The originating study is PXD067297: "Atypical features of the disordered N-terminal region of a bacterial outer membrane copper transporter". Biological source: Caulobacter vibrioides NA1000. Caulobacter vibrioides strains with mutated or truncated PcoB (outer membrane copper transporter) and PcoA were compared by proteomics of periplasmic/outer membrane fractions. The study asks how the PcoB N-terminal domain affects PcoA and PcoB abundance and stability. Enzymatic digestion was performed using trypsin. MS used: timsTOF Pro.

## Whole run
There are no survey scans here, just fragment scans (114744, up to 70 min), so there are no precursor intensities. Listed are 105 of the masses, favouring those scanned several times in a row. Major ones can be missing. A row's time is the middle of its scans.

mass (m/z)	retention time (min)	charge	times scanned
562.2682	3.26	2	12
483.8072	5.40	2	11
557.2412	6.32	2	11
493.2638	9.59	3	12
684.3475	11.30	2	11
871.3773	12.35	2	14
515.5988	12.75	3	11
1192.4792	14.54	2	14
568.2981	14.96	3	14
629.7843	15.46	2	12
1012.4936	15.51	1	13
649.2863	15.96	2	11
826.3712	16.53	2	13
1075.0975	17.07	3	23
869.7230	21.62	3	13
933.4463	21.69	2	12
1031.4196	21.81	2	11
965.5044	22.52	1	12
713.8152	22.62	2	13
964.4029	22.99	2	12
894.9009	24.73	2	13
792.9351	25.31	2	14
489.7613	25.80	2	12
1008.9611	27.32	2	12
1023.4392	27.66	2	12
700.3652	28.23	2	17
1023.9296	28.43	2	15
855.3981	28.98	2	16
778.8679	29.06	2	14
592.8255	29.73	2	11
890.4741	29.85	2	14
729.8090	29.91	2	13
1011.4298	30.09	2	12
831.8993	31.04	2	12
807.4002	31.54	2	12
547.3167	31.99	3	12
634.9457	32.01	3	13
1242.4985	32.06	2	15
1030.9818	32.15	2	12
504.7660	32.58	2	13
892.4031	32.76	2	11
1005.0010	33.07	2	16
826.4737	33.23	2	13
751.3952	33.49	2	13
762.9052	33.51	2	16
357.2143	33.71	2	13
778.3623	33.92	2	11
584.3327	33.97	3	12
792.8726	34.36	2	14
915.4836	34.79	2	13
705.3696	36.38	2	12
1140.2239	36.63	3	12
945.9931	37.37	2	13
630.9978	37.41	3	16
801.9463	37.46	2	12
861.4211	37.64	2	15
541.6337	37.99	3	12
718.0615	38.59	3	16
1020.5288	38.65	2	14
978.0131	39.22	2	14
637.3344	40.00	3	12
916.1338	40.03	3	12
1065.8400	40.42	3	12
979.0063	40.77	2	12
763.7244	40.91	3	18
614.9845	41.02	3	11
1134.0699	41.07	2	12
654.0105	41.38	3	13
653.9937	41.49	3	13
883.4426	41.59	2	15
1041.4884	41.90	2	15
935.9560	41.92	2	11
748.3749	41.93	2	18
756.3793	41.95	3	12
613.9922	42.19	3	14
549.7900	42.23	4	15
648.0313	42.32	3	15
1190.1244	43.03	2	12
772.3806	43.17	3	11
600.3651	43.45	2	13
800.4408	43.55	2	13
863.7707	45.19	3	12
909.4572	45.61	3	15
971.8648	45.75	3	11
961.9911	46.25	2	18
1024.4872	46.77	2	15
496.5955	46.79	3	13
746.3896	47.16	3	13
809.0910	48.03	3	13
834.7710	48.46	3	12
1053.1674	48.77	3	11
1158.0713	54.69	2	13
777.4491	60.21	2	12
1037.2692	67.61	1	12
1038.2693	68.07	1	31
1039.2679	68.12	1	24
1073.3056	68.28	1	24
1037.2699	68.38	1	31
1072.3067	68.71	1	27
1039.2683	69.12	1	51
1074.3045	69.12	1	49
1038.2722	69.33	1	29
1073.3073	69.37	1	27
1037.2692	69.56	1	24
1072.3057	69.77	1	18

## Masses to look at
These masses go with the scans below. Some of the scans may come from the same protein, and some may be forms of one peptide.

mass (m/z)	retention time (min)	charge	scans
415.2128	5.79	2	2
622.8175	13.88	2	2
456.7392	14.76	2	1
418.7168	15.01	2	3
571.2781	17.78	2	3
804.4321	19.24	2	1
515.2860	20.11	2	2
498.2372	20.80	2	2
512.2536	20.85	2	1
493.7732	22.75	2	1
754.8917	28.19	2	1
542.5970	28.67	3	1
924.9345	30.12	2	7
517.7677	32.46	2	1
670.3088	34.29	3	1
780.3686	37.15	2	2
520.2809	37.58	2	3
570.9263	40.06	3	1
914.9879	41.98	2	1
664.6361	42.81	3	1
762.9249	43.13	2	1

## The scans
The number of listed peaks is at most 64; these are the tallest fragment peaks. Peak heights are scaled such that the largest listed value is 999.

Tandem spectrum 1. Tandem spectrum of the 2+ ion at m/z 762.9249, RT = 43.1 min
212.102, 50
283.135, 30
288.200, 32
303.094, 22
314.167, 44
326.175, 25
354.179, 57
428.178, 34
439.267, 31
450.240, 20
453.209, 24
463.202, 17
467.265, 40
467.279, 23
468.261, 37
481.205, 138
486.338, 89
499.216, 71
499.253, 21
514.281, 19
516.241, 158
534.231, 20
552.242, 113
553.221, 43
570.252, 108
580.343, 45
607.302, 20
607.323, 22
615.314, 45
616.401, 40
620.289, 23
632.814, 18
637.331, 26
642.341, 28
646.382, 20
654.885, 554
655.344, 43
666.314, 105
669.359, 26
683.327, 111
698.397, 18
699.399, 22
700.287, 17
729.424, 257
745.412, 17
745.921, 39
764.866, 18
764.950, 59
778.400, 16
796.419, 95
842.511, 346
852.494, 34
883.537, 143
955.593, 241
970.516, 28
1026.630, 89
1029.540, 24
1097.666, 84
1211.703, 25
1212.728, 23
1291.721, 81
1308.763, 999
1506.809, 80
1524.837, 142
Peak identities:
ion	m/z
y2	288.200
y4	486.338
y6	729.424
y7	842.511
y8	955.593
y9	1026.630
y10	1097.666
y11	1211.703
y12	1308.763
y12 2+	654.885
y13 2+	698.397
b4	428.178
b5	499.216
b6	570.252
b8	796.419
b5-H2O	481.205
b6-H2O	552.242
b6-NH3	553.221
b7-NH3	666.314
p	1524.837
internal PN	212.102
internal PNAA	354.179
internal PNAAII	580.343
Best candidate: ESPNAAIINEVVLR
Posterior probability: 0.99
Not ruled out: nothing close

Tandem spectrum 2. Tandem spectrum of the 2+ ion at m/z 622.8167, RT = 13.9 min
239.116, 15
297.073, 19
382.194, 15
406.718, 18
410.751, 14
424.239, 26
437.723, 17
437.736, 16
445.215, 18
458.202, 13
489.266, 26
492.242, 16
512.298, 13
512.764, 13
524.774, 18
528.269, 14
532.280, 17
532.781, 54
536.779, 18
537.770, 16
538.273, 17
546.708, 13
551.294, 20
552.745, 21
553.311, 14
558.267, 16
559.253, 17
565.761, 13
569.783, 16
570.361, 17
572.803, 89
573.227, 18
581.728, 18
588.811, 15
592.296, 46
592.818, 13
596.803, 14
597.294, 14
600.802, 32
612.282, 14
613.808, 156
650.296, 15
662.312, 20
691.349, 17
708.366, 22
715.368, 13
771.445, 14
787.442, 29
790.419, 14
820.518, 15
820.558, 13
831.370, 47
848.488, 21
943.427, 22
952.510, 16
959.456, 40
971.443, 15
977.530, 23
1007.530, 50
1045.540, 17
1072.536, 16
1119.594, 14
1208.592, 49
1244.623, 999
Peak identities:
ion	m/z
y6	831.370
y7	959.456
y8	1072.536
y8 2+	536.779
b5	570.361
b7 2+	424.239
b9 2+	532.280
y8-NH3 2+	528.269
b9-H2O	1045.540
p-H2O 2+	613.808
p	1244.623
Best candidate: TAIKRYNESY
Posterior probability: 0.90
Not ruled out: nothing close

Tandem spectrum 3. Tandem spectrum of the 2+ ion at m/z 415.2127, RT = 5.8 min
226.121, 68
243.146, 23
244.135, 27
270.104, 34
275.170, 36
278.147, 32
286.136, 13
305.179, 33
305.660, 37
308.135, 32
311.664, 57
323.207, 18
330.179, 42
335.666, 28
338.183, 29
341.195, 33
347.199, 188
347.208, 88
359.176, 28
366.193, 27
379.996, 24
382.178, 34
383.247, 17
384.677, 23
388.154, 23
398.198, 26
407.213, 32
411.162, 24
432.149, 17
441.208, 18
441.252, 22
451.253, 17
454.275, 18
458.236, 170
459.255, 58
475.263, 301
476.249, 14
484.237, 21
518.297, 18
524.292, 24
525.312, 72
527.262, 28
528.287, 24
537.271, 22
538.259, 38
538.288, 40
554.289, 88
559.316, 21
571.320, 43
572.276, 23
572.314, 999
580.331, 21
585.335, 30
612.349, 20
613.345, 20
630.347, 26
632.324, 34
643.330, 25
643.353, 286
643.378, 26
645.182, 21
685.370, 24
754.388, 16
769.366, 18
Peak identities:
ion	m/z
y3	347.208
y4	475.263
y5	572.314
y6	643.353
y3-NH3	330.179
y4-NH3	458.236
y5-NH3 2+	278.147
y7-H2O	754.388
Best candidate: GEAPQTAR
Posterior probability: 0.98
Not ruled out: nothing close

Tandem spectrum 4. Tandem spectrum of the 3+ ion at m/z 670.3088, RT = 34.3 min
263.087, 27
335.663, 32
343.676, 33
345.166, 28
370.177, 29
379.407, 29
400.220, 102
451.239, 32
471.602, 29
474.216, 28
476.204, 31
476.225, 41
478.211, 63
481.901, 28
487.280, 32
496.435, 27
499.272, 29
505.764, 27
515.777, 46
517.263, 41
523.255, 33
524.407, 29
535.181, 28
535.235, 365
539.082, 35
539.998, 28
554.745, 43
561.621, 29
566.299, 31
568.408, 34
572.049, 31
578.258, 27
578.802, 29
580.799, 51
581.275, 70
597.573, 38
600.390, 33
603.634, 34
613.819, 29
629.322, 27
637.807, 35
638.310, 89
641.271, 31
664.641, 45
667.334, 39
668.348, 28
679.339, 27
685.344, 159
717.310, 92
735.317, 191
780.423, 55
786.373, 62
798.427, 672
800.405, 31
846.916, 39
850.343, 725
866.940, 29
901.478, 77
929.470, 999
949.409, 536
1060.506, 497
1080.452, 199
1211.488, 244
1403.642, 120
Peak identities:
ion	m/z
y4	478.211
y5	535.235
y7	735.317
y8	850.343
y9	949.409
y10	1080.452
y11	1211.488
b6	685.344
b7	798.427
b8	929.470
b9	1060.506
b11 2+	637.807
b12	1403.642
y7-H2O	717.310
b6-H2O	667.334
b7-H2O	780.423
a8	901.478
p-NH3 3+	664.641
internal MM	263.087
Best candidate: C(cam)RPIGTLMMVDEAGSDEK
Posterior probability: 0.99
Not ruled out: nothing close

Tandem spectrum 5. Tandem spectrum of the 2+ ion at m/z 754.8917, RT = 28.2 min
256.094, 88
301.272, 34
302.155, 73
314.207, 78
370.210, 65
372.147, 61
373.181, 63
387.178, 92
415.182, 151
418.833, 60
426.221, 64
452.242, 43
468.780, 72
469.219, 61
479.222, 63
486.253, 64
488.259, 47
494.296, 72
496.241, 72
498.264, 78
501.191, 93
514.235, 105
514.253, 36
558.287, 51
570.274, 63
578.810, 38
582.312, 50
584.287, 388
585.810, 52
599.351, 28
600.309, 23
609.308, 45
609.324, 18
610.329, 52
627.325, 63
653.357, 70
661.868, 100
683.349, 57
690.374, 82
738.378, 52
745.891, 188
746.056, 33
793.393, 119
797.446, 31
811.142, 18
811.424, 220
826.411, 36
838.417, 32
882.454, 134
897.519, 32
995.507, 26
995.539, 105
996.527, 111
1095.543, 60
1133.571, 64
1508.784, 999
Peak identities:
ion	m/z
y4	426.221
y6	584.287
y7	683.349
y8	811.424
y9	882.454
y10	995.539
y10 2+	498.264
y13 2+	661.868
y14 2+	690.374
b4	415.182
b5	514.253
b6	627.325
y8-H2O	793.393
y13-NH3 2+	653.357
b5-H2O	496.241
b6-H2O	609.324
a5	486.253
p-H2O 2+	745.891
p	1508.784
Best candidate: EGDLVLAQVGTHGGR
Posterior probability: 0.99
Not ruled out: nothing close

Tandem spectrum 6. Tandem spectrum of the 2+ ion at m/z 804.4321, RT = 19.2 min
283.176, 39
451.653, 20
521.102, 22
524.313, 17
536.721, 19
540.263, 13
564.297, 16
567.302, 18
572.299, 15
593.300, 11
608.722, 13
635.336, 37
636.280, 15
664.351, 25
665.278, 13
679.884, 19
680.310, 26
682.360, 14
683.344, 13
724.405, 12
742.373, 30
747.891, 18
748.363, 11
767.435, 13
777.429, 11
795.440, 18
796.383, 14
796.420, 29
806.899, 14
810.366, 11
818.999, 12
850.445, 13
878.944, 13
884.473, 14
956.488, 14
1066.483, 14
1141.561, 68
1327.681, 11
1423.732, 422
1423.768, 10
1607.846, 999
Peak identities:
ion	m/z
y8	742.373
y10	884.473
y13	1141.561
y14 2+	635.336
y16	1423.732
y17 2+	747.891
b6	524.313
b8	724.405
b9	795.440
y9-NH3	796.383
b9-H2O	777.429
internal PGK	283.176
Best candidate: LAPGKGEAAAGAPGLGDR
Posterior probability: 0.90
Not ruled out: nothing close

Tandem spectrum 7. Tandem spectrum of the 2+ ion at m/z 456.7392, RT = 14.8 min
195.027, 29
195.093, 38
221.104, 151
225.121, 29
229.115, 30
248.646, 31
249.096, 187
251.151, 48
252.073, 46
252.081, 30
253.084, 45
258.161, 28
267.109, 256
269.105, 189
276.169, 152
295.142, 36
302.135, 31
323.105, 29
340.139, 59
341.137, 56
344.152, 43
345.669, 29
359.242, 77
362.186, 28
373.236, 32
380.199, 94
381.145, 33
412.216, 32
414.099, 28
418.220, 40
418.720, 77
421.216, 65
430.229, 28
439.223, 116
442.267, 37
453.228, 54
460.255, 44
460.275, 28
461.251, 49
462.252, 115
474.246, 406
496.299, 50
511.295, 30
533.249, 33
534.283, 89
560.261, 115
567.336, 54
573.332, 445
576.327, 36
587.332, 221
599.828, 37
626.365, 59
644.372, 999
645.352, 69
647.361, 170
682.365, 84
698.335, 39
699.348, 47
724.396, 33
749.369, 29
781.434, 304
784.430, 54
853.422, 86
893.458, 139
Peak identities:
ion	m/z
y4	460.255
y5	573.332
y6	644.372
y7	781.434
b2	269.105
b3	340.139
b4	453.228
y3-NH3	344.152
y6-H2O	626.365
b5-H2O	534.283
Best candidate: MHALVGER
Posterior probability: 0.98
Not ruled out: nothing close

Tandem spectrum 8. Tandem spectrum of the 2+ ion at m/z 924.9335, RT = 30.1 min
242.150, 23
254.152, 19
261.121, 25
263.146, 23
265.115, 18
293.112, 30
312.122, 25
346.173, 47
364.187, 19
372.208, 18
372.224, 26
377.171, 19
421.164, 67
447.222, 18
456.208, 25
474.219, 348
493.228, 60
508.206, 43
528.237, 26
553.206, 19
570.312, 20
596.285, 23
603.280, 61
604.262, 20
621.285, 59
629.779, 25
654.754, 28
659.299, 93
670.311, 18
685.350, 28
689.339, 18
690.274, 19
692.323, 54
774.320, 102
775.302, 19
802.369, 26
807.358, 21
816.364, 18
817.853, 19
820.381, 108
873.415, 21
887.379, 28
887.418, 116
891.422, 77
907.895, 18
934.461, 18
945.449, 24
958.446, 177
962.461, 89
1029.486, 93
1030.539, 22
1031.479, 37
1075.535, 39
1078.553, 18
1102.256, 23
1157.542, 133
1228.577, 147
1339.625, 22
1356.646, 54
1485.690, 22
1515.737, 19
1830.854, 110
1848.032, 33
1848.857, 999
Peak identities:
ion	m/z
y3	377.171
y4	474.219
y6	659.299
y7	774.320
y8	887.418
y9	958.446
y10	1029.486
y11	1157.542
y12	1228.577
y13	1356.646
y14	1485.690
b3	364.187
b4	493.228
b5	621.285
b6	692.323
b7	820.381
b8	891.422
b9	962.461
b10	1075.535
y4-H2O	456.208
y13-NH3	1339.625
y13-NH3 2+	670.311
y15-NH3 2+	816.364
b3-H2O	346.173
b5-H2O	603.280
b5-NH3	604.262
b7-H2O	802.369
b8-H2O	873.415
a9	934.461
p	1848.857
internal YE	293.112
internal SYEQ	508.206
Best candidate: LSYEQAQAAIDGQPDDK
Posterior probability: 0.99
Not ruled out: nothing close

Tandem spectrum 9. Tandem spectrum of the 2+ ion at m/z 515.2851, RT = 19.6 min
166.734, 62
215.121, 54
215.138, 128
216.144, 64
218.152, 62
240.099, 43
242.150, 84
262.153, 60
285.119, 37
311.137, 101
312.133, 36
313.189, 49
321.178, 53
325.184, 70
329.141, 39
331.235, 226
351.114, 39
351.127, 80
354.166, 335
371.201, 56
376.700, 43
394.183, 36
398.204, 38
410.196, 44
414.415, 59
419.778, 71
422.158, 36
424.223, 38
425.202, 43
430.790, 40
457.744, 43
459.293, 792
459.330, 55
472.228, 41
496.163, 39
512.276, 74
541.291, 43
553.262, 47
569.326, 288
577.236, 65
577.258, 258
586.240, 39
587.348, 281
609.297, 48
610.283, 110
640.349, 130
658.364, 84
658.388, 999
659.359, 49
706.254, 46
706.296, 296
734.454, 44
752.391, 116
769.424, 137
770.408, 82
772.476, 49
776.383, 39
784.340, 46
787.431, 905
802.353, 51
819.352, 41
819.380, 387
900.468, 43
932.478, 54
Peak identities:
ion	m/z
y2	218.152
y3	331.235
y5	459.293
y6	587.348
y7	658.388
y8	787.431
y8-H2O	769.424
y8-NH3	770.408
b3-H2O	354.166
b4-H2O	425.202
b5-H2O	553.262
b6-H2O	610.283
a2	215.138
internal GAL	242.150
internal GALA	313.189
Best candidate: ELEAQGALAK
Posterior probability: 0.99
Not ruled out: nothing close

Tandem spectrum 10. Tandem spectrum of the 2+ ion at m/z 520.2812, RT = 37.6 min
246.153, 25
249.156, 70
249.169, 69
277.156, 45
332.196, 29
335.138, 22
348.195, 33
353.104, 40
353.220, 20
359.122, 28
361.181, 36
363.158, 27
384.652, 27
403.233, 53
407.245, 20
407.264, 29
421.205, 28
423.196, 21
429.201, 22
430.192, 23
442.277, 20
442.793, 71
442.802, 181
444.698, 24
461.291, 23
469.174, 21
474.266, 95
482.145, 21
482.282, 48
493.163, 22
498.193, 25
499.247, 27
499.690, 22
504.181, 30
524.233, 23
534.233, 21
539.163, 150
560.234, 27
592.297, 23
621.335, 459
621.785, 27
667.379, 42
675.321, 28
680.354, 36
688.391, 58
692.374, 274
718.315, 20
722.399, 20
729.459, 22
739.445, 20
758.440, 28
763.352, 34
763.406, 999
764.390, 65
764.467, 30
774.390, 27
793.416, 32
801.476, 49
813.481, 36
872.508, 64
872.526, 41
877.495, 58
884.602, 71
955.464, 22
Peak identities:
ion	m/z
y3	361.181
y4	474.266
y5	621.335
y6	692.374
y7	763.406
b2	277.156
b3	348.195
a2	249.156
internal AFL	332.196
internal IAAF	403.233
Best candidate: YIAAFLADR
Posterior probability: 0.99
Not ruled out: nothing close

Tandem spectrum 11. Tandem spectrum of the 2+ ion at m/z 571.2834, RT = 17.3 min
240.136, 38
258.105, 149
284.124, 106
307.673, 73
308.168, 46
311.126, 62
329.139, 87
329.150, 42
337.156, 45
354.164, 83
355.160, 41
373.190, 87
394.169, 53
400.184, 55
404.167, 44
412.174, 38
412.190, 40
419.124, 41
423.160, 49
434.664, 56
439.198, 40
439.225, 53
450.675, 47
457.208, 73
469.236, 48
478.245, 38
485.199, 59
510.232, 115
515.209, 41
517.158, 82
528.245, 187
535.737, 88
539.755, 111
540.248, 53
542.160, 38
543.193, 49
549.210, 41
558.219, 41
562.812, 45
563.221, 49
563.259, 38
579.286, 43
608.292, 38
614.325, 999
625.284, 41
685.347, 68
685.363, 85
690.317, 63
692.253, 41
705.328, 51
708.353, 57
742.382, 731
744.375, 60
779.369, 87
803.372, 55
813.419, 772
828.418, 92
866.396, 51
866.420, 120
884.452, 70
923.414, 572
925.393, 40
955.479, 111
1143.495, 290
Compared with scan 6, the neutral mass is about 466.30 Da lighter. The peaks in common include scan 6's y8. Moved by the same mass: that scan's b8 to 258.105 (b3 here), b9 to 329.150 (b4 here).
Peak identities:
ion	m/z
y6	614.325
y7	685.363
y8	742.382
y9	813.419
y10	884.452
y11	955.479
y11 2+	478.245
b3	258.105
b4	329.150
b5	400.184
b6	457.208
b7	528.245
b8	625.284
b6-H2O	439.198
b7-H2O	510.232
Best candidate: GEAAAGAPGLGDR
Posterior probability: 0.99
Not ruled out: nothing close
Probable second peptide in the scan: AM(ox)GSAEEFQR [z=2] - y4 579.286, b7 692.253, y6 779.369, y7 866.396, y8 923.414

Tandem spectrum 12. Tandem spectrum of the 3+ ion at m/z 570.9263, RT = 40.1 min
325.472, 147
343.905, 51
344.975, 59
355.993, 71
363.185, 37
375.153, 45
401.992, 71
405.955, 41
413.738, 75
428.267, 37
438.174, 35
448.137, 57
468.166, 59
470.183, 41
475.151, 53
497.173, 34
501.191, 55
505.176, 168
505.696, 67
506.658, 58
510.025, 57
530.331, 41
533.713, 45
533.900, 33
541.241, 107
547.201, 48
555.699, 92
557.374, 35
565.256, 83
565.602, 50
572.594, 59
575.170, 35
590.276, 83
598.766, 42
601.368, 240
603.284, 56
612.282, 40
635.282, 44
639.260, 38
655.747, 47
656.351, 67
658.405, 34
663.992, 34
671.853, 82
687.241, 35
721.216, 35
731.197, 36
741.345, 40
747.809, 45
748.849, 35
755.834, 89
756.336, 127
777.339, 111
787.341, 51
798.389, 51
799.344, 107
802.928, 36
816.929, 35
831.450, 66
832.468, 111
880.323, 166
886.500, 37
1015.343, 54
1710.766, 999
Peak identities:
ion	m/z
y4	530.331
y5	601.368
y7	831.450
y9 2+	541.241
y10 2+	598.766
y13 2+	755.834
y14 2+	799.344
b8	880.323
b6-H2O	612.282
p-NH3 3+	565.256
p	1710.766
y13 2+ 13C	756.336
Best candidate: ISGWADPDETAEIIR plus a calcium ion in place of two protons (+37.947 Da), site not determined
Posterior probability: 0.90
Not ruled out: nothing close

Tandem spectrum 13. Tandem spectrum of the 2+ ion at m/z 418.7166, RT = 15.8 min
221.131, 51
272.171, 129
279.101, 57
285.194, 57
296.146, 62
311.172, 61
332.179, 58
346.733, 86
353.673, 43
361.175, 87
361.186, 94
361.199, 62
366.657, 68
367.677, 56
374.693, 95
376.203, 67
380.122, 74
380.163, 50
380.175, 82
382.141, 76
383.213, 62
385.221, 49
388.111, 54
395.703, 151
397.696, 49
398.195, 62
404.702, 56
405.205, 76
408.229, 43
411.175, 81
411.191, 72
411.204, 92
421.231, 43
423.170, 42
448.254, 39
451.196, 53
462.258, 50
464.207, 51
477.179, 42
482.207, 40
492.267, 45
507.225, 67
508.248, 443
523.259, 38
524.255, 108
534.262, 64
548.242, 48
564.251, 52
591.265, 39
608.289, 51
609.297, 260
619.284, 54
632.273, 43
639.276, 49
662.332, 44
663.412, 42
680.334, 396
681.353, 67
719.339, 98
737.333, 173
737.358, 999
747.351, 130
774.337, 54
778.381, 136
Peak identities:
ion	m/z
y3	361.186
y4	508.248
y5	609.297
y6	680.334
y7	737.358
y5-H2O 2+	296.146
y6-H2O	662.332
y7-H2O	719.339
b4-H2O	311.172
Best candidate: VGATFEGR
Posterior probability: 0.99
Not ruled out: nothing close

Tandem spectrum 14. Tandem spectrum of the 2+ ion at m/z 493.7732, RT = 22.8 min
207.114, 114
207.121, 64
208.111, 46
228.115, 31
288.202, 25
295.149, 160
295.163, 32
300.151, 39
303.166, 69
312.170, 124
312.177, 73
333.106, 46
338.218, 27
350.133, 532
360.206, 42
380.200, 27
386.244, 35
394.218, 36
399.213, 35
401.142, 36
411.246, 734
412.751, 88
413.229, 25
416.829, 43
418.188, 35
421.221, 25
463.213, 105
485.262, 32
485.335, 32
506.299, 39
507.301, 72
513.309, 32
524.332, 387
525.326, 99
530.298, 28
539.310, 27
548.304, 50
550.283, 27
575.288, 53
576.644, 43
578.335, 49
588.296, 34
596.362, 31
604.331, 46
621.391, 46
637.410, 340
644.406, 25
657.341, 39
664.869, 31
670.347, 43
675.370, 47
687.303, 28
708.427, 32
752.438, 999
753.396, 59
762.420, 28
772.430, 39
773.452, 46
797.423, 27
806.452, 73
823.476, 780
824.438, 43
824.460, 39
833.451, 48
Peak identities:
ion	m/z
y2	312.177
y3	411.246
y4	524.332
y5	637.410
y6	752.438
y7	823.476
b3	350.133
b4	463.213
b6	675.370
y2-NH3	295.149
y3-NH3	394.218
y4-NH3	507.301
y7-NH3	806.452
a2	207.114
p-NH3 2+	485.262
Best candidate: YADLIVHR
Posterior probability: 0.99
Not ruled out: nothing close

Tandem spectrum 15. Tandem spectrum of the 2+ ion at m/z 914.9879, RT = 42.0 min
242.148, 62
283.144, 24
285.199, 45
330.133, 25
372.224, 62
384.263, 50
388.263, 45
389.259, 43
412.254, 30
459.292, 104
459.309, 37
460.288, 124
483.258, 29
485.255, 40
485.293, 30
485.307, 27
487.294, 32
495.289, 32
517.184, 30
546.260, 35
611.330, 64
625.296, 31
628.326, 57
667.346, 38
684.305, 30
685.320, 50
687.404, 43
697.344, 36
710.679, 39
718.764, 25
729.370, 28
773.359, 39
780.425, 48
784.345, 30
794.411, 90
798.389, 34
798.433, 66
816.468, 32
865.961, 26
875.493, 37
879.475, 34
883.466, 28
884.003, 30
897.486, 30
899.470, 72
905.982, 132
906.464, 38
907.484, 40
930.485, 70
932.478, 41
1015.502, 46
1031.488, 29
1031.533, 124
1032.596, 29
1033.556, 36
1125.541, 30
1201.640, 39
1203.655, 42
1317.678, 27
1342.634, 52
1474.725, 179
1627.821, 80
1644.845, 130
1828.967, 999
Peak identities:
ion	m/z
y4	459.292
y6	687.404
y8	930.485
y9	1031.533
y11	1201.640
y14	1474.725
y15 2+	794.411
y16	1644.845
y17 2+	879.475
b3	242.148
b5	412.254
b7	628.326
b9	798.433
b10	899.470
y16-NH3	1627.821
b6-H2O	495.289
b8-H2O	667.346
b9-H2O	780.425
b12-NH3	1125.541
p-H2O 2+	905.982
p-NH3 2+	906.464
p	1828.967
Best candidate: ALGLGTDGLTDQDIAQIK
Posterior probability: 0.99
Not ruled out: nothing close

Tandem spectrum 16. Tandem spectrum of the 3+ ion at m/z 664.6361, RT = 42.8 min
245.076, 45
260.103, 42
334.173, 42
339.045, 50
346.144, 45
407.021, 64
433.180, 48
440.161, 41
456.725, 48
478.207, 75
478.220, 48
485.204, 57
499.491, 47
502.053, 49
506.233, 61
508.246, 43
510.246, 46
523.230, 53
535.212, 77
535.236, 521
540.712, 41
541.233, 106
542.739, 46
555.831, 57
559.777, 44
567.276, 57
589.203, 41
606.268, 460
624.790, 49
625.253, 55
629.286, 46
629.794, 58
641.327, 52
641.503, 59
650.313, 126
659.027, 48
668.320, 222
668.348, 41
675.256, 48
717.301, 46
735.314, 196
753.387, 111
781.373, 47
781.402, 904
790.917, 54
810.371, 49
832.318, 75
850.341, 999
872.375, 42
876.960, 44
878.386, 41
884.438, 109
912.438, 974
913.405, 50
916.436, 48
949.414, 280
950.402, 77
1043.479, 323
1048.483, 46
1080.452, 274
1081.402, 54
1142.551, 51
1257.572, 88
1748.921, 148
Relative to scan 4, the neutral mass is about 17.02 Da lighter. The peaks in common include that scan's y4, y5, y7, y8, y9 and y10. Shifted by that mass, divided by the ion's charge: scan 4's b6 to 668.320, b7 to 781.402, b8 to 912.438, b9 to 1043.479, b11 2+ to 629.286.
Peak identities:
ion	m/z
y4	478.220
y5	535.236
y6	606.268
y7	735.314
y8	850.341
y9	949.414
y10	1080.452
b4	510.246
b5	567.276
b6	668.320
b7	781.402
b8	912.438
b8 2+	456.725
b9	1043.479
b10	1142.551
b11	1257.572
b11 2+	629.286
y7-H2O	717.301
y8-H2O	832.318
y17-NH3 2+	916.436
b6-H2O	650.313
internal DE	245.076
internal MVD	346.144
Best candidate: C(pyrocam)RPIGTLMMVDEAGSDEK
Posterior probability: 0.70
Not ruled out: something unlisted (confidence 0.30)

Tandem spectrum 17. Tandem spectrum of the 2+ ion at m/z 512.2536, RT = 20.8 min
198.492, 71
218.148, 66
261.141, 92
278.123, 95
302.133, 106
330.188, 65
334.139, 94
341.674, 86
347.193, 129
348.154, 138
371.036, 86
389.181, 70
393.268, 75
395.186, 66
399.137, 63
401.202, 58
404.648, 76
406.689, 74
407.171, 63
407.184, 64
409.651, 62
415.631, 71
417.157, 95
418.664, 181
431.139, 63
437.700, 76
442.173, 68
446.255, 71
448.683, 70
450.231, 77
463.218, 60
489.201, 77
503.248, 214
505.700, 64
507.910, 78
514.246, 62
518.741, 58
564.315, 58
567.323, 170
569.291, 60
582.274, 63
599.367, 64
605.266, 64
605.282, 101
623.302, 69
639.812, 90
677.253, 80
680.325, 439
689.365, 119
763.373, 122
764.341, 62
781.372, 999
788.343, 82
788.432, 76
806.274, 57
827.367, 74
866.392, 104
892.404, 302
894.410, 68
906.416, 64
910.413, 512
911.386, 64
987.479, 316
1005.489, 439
Peak identities:
ion	m/z
y2	218.148
y3	347.193
y5	623.302
y6	680.325
y7	781.372
y8	910.413
b4	401.202
y7-NH3	764.341
y8-H2O	892.404
b7-H2O	788.343
p-H2O 2+	503.248
internal GEF	334.139
internal FEA	348.154
Best candidate: LETGEFEAK
Posterior probability: 0.99
Not ruled out: nothing close

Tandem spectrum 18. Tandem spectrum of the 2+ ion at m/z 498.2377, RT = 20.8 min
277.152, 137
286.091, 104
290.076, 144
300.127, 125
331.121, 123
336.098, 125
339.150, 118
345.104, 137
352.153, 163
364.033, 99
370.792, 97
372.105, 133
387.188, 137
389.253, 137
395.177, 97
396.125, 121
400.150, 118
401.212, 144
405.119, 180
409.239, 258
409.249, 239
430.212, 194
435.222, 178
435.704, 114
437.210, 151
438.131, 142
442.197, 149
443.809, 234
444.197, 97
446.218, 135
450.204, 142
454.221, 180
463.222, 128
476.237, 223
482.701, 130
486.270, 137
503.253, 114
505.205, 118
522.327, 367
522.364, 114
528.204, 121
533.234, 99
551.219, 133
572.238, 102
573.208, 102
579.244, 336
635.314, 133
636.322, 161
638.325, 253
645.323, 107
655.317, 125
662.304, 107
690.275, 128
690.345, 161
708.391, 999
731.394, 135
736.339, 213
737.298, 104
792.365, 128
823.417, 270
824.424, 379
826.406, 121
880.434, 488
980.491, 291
Peak identities:
ion	m/z
y3	409.249
y4	522.327
y6	708.391
y7	823.417
y8	880.434
b4	345.104
Best candidate: DGDGELYVK
Posterior probability: 0.99
Not ruled out: nothing close

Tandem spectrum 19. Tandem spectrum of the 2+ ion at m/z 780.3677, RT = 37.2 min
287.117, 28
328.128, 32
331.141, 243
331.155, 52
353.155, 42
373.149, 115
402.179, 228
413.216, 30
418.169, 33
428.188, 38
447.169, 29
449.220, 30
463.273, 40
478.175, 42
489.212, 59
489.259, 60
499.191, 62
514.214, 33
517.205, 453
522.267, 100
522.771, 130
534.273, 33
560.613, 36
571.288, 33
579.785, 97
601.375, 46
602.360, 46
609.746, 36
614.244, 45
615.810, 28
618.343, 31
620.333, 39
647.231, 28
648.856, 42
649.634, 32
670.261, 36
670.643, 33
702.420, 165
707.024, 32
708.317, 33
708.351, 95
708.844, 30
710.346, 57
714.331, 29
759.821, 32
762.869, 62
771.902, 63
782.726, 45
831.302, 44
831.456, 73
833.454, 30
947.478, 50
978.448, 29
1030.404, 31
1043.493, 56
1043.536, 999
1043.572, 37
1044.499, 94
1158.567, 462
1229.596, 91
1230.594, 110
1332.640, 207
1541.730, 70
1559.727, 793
Peak identities:
ion	m/z
y5	601.375
y6	702.420
y7	831.456
y9	1043.536
y9 2+	522.267
y10	1158.567
y10 2+	579.785
y11	1229.596
y12 2+	708.351
b3	331.141
b4	402.179
b5	517.205
b10	1030.404
b5-H2O	499.191
a5	489.212
p	1559.727
internal WAD	373.149
internal PDETA	514.214
y9 2+ 13C	522.771
y11 13C	1230.594
Best candidate: SGWADPDETAEIIR
Posterior probability: 0.99
Not ruled out: nothing close

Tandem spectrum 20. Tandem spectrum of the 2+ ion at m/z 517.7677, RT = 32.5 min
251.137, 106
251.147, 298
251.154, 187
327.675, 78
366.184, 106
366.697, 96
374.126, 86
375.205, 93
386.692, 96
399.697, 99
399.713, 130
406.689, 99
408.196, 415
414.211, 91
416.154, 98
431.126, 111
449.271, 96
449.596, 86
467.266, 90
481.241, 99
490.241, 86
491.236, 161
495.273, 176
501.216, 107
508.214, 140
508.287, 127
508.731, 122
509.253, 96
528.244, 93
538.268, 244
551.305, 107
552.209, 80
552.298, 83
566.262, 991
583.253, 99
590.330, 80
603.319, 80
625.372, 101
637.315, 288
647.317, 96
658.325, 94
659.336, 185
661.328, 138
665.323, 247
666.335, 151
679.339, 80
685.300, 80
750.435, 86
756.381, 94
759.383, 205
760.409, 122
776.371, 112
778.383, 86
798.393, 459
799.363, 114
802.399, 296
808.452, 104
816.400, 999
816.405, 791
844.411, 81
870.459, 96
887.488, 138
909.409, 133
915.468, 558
Peak identities:
ion	m/z
b2	251.147
b4	495.273
b5	658.325
b6	759.383
b7	816.405
b8	915.468
b7-H2O	798.393
b7-H2O 2+	399.697
p-NH3 2+	509.253
internal PFYTG	566.262
Best candidate: LHPFYTGVT
Posterior probability: 0.98
Not ruled out: nothing close

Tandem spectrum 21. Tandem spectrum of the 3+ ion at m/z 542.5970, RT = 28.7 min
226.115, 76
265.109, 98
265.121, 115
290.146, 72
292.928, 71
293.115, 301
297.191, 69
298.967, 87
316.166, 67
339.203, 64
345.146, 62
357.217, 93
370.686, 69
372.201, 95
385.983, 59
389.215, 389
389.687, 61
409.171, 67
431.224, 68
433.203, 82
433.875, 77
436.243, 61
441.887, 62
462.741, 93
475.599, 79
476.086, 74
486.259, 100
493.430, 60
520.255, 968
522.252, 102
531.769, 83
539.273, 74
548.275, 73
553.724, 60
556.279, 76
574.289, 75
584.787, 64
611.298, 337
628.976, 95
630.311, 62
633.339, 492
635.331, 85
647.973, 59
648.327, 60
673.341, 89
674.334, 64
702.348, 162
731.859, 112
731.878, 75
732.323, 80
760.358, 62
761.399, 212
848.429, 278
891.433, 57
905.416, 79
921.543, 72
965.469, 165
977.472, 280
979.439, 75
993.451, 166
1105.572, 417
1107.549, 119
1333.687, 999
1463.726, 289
Peak identities:
ion	m/z
y2	290.146
y3	389.215
y4	520.255
y5	633.339
y7	761.399
y8	848.429
y9	977.472
y10	1105.572
y12	1333.687
y13 2+	731.859
b2	293.115
b6 2+	389.687
b7 2+	433.203
b9	993.451
y7-H2O 2+	372.201
b6-H2O	760.358
a2	265.121
internal EIDK	486.259
Best candidate: YEIDKESGALMVDR
Posterior probability: 0.99
Not ruled out: nothing close

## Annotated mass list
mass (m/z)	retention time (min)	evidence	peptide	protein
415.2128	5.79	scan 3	GEAPQTAR	rnr
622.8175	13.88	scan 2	TAIKRYNESY	ppa
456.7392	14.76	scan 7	MHALVGER	rnr
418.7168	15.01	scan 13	VGATFEGR	rnr
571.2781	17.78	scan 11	GEAAAGAPGLGDR	rnr
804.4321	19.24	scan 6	LAPGKGEAAAGAPGLGDR	rnr
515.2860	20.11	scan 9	ELEAQGALAK	rnr
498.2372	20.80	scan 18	DGDGELYVK	rnr
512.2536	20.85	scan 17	LETGEFEAK	rnr
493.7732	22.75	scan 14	YADLIVHR	rnr
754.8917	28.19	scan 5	EGDLVLAQVGTHGGR	rnr
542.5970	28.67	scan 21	YEIDKESGALMVDR	ppa
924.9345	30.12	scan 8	LSYEQAQAAIDGQPDDK	rnr
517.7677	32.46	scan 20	LHPFYTGVT	ppa
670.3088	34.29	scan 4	C(cam)RPIGTLMMVDEAGSDEK	ppa
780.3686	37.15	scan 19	SGWADPDETAEIIR	ppa
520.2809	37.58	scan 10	YIAAFLADR	rnr
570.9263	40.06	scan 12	ISGWADPDETAEIIR + a calcium ion in place of two protons (+37.947 Da) (site open)	ppa
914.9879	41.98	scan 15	ALGLGTDGLTDQDIAQIK	rnr
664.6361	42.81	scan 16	C(pyrocam)RPIGTLMMVDEAGSDEK (uncertain)	ppa, if the peptide is right
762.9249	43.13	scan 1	ESPNAAIINEVVLR	rnr

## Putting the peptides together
- Scans 1, 3, 5, 6, 7, 8, 9, 10, 11, 13, 14, 15, 17 and 18: 14 peptides of Ribonuclease R (rnr, A0A0H3CAS2). These scans cover residues 59-68, 92-100, 113-130, 138-146, 194-208, 387-403, 515-522, 532-545, 577-584, 589-606, 630-646 and 684-691 of its 760 residues.
- Scans 2, 4, 12, 19, 20 and 21: 6 peptides of Inorganic pyrophosphatase (ppa, Q9AC20). These scans cover residues 31-44, 88-105, 114-122 and 153-177 of its 177 residues. Scan 16 may belong here too.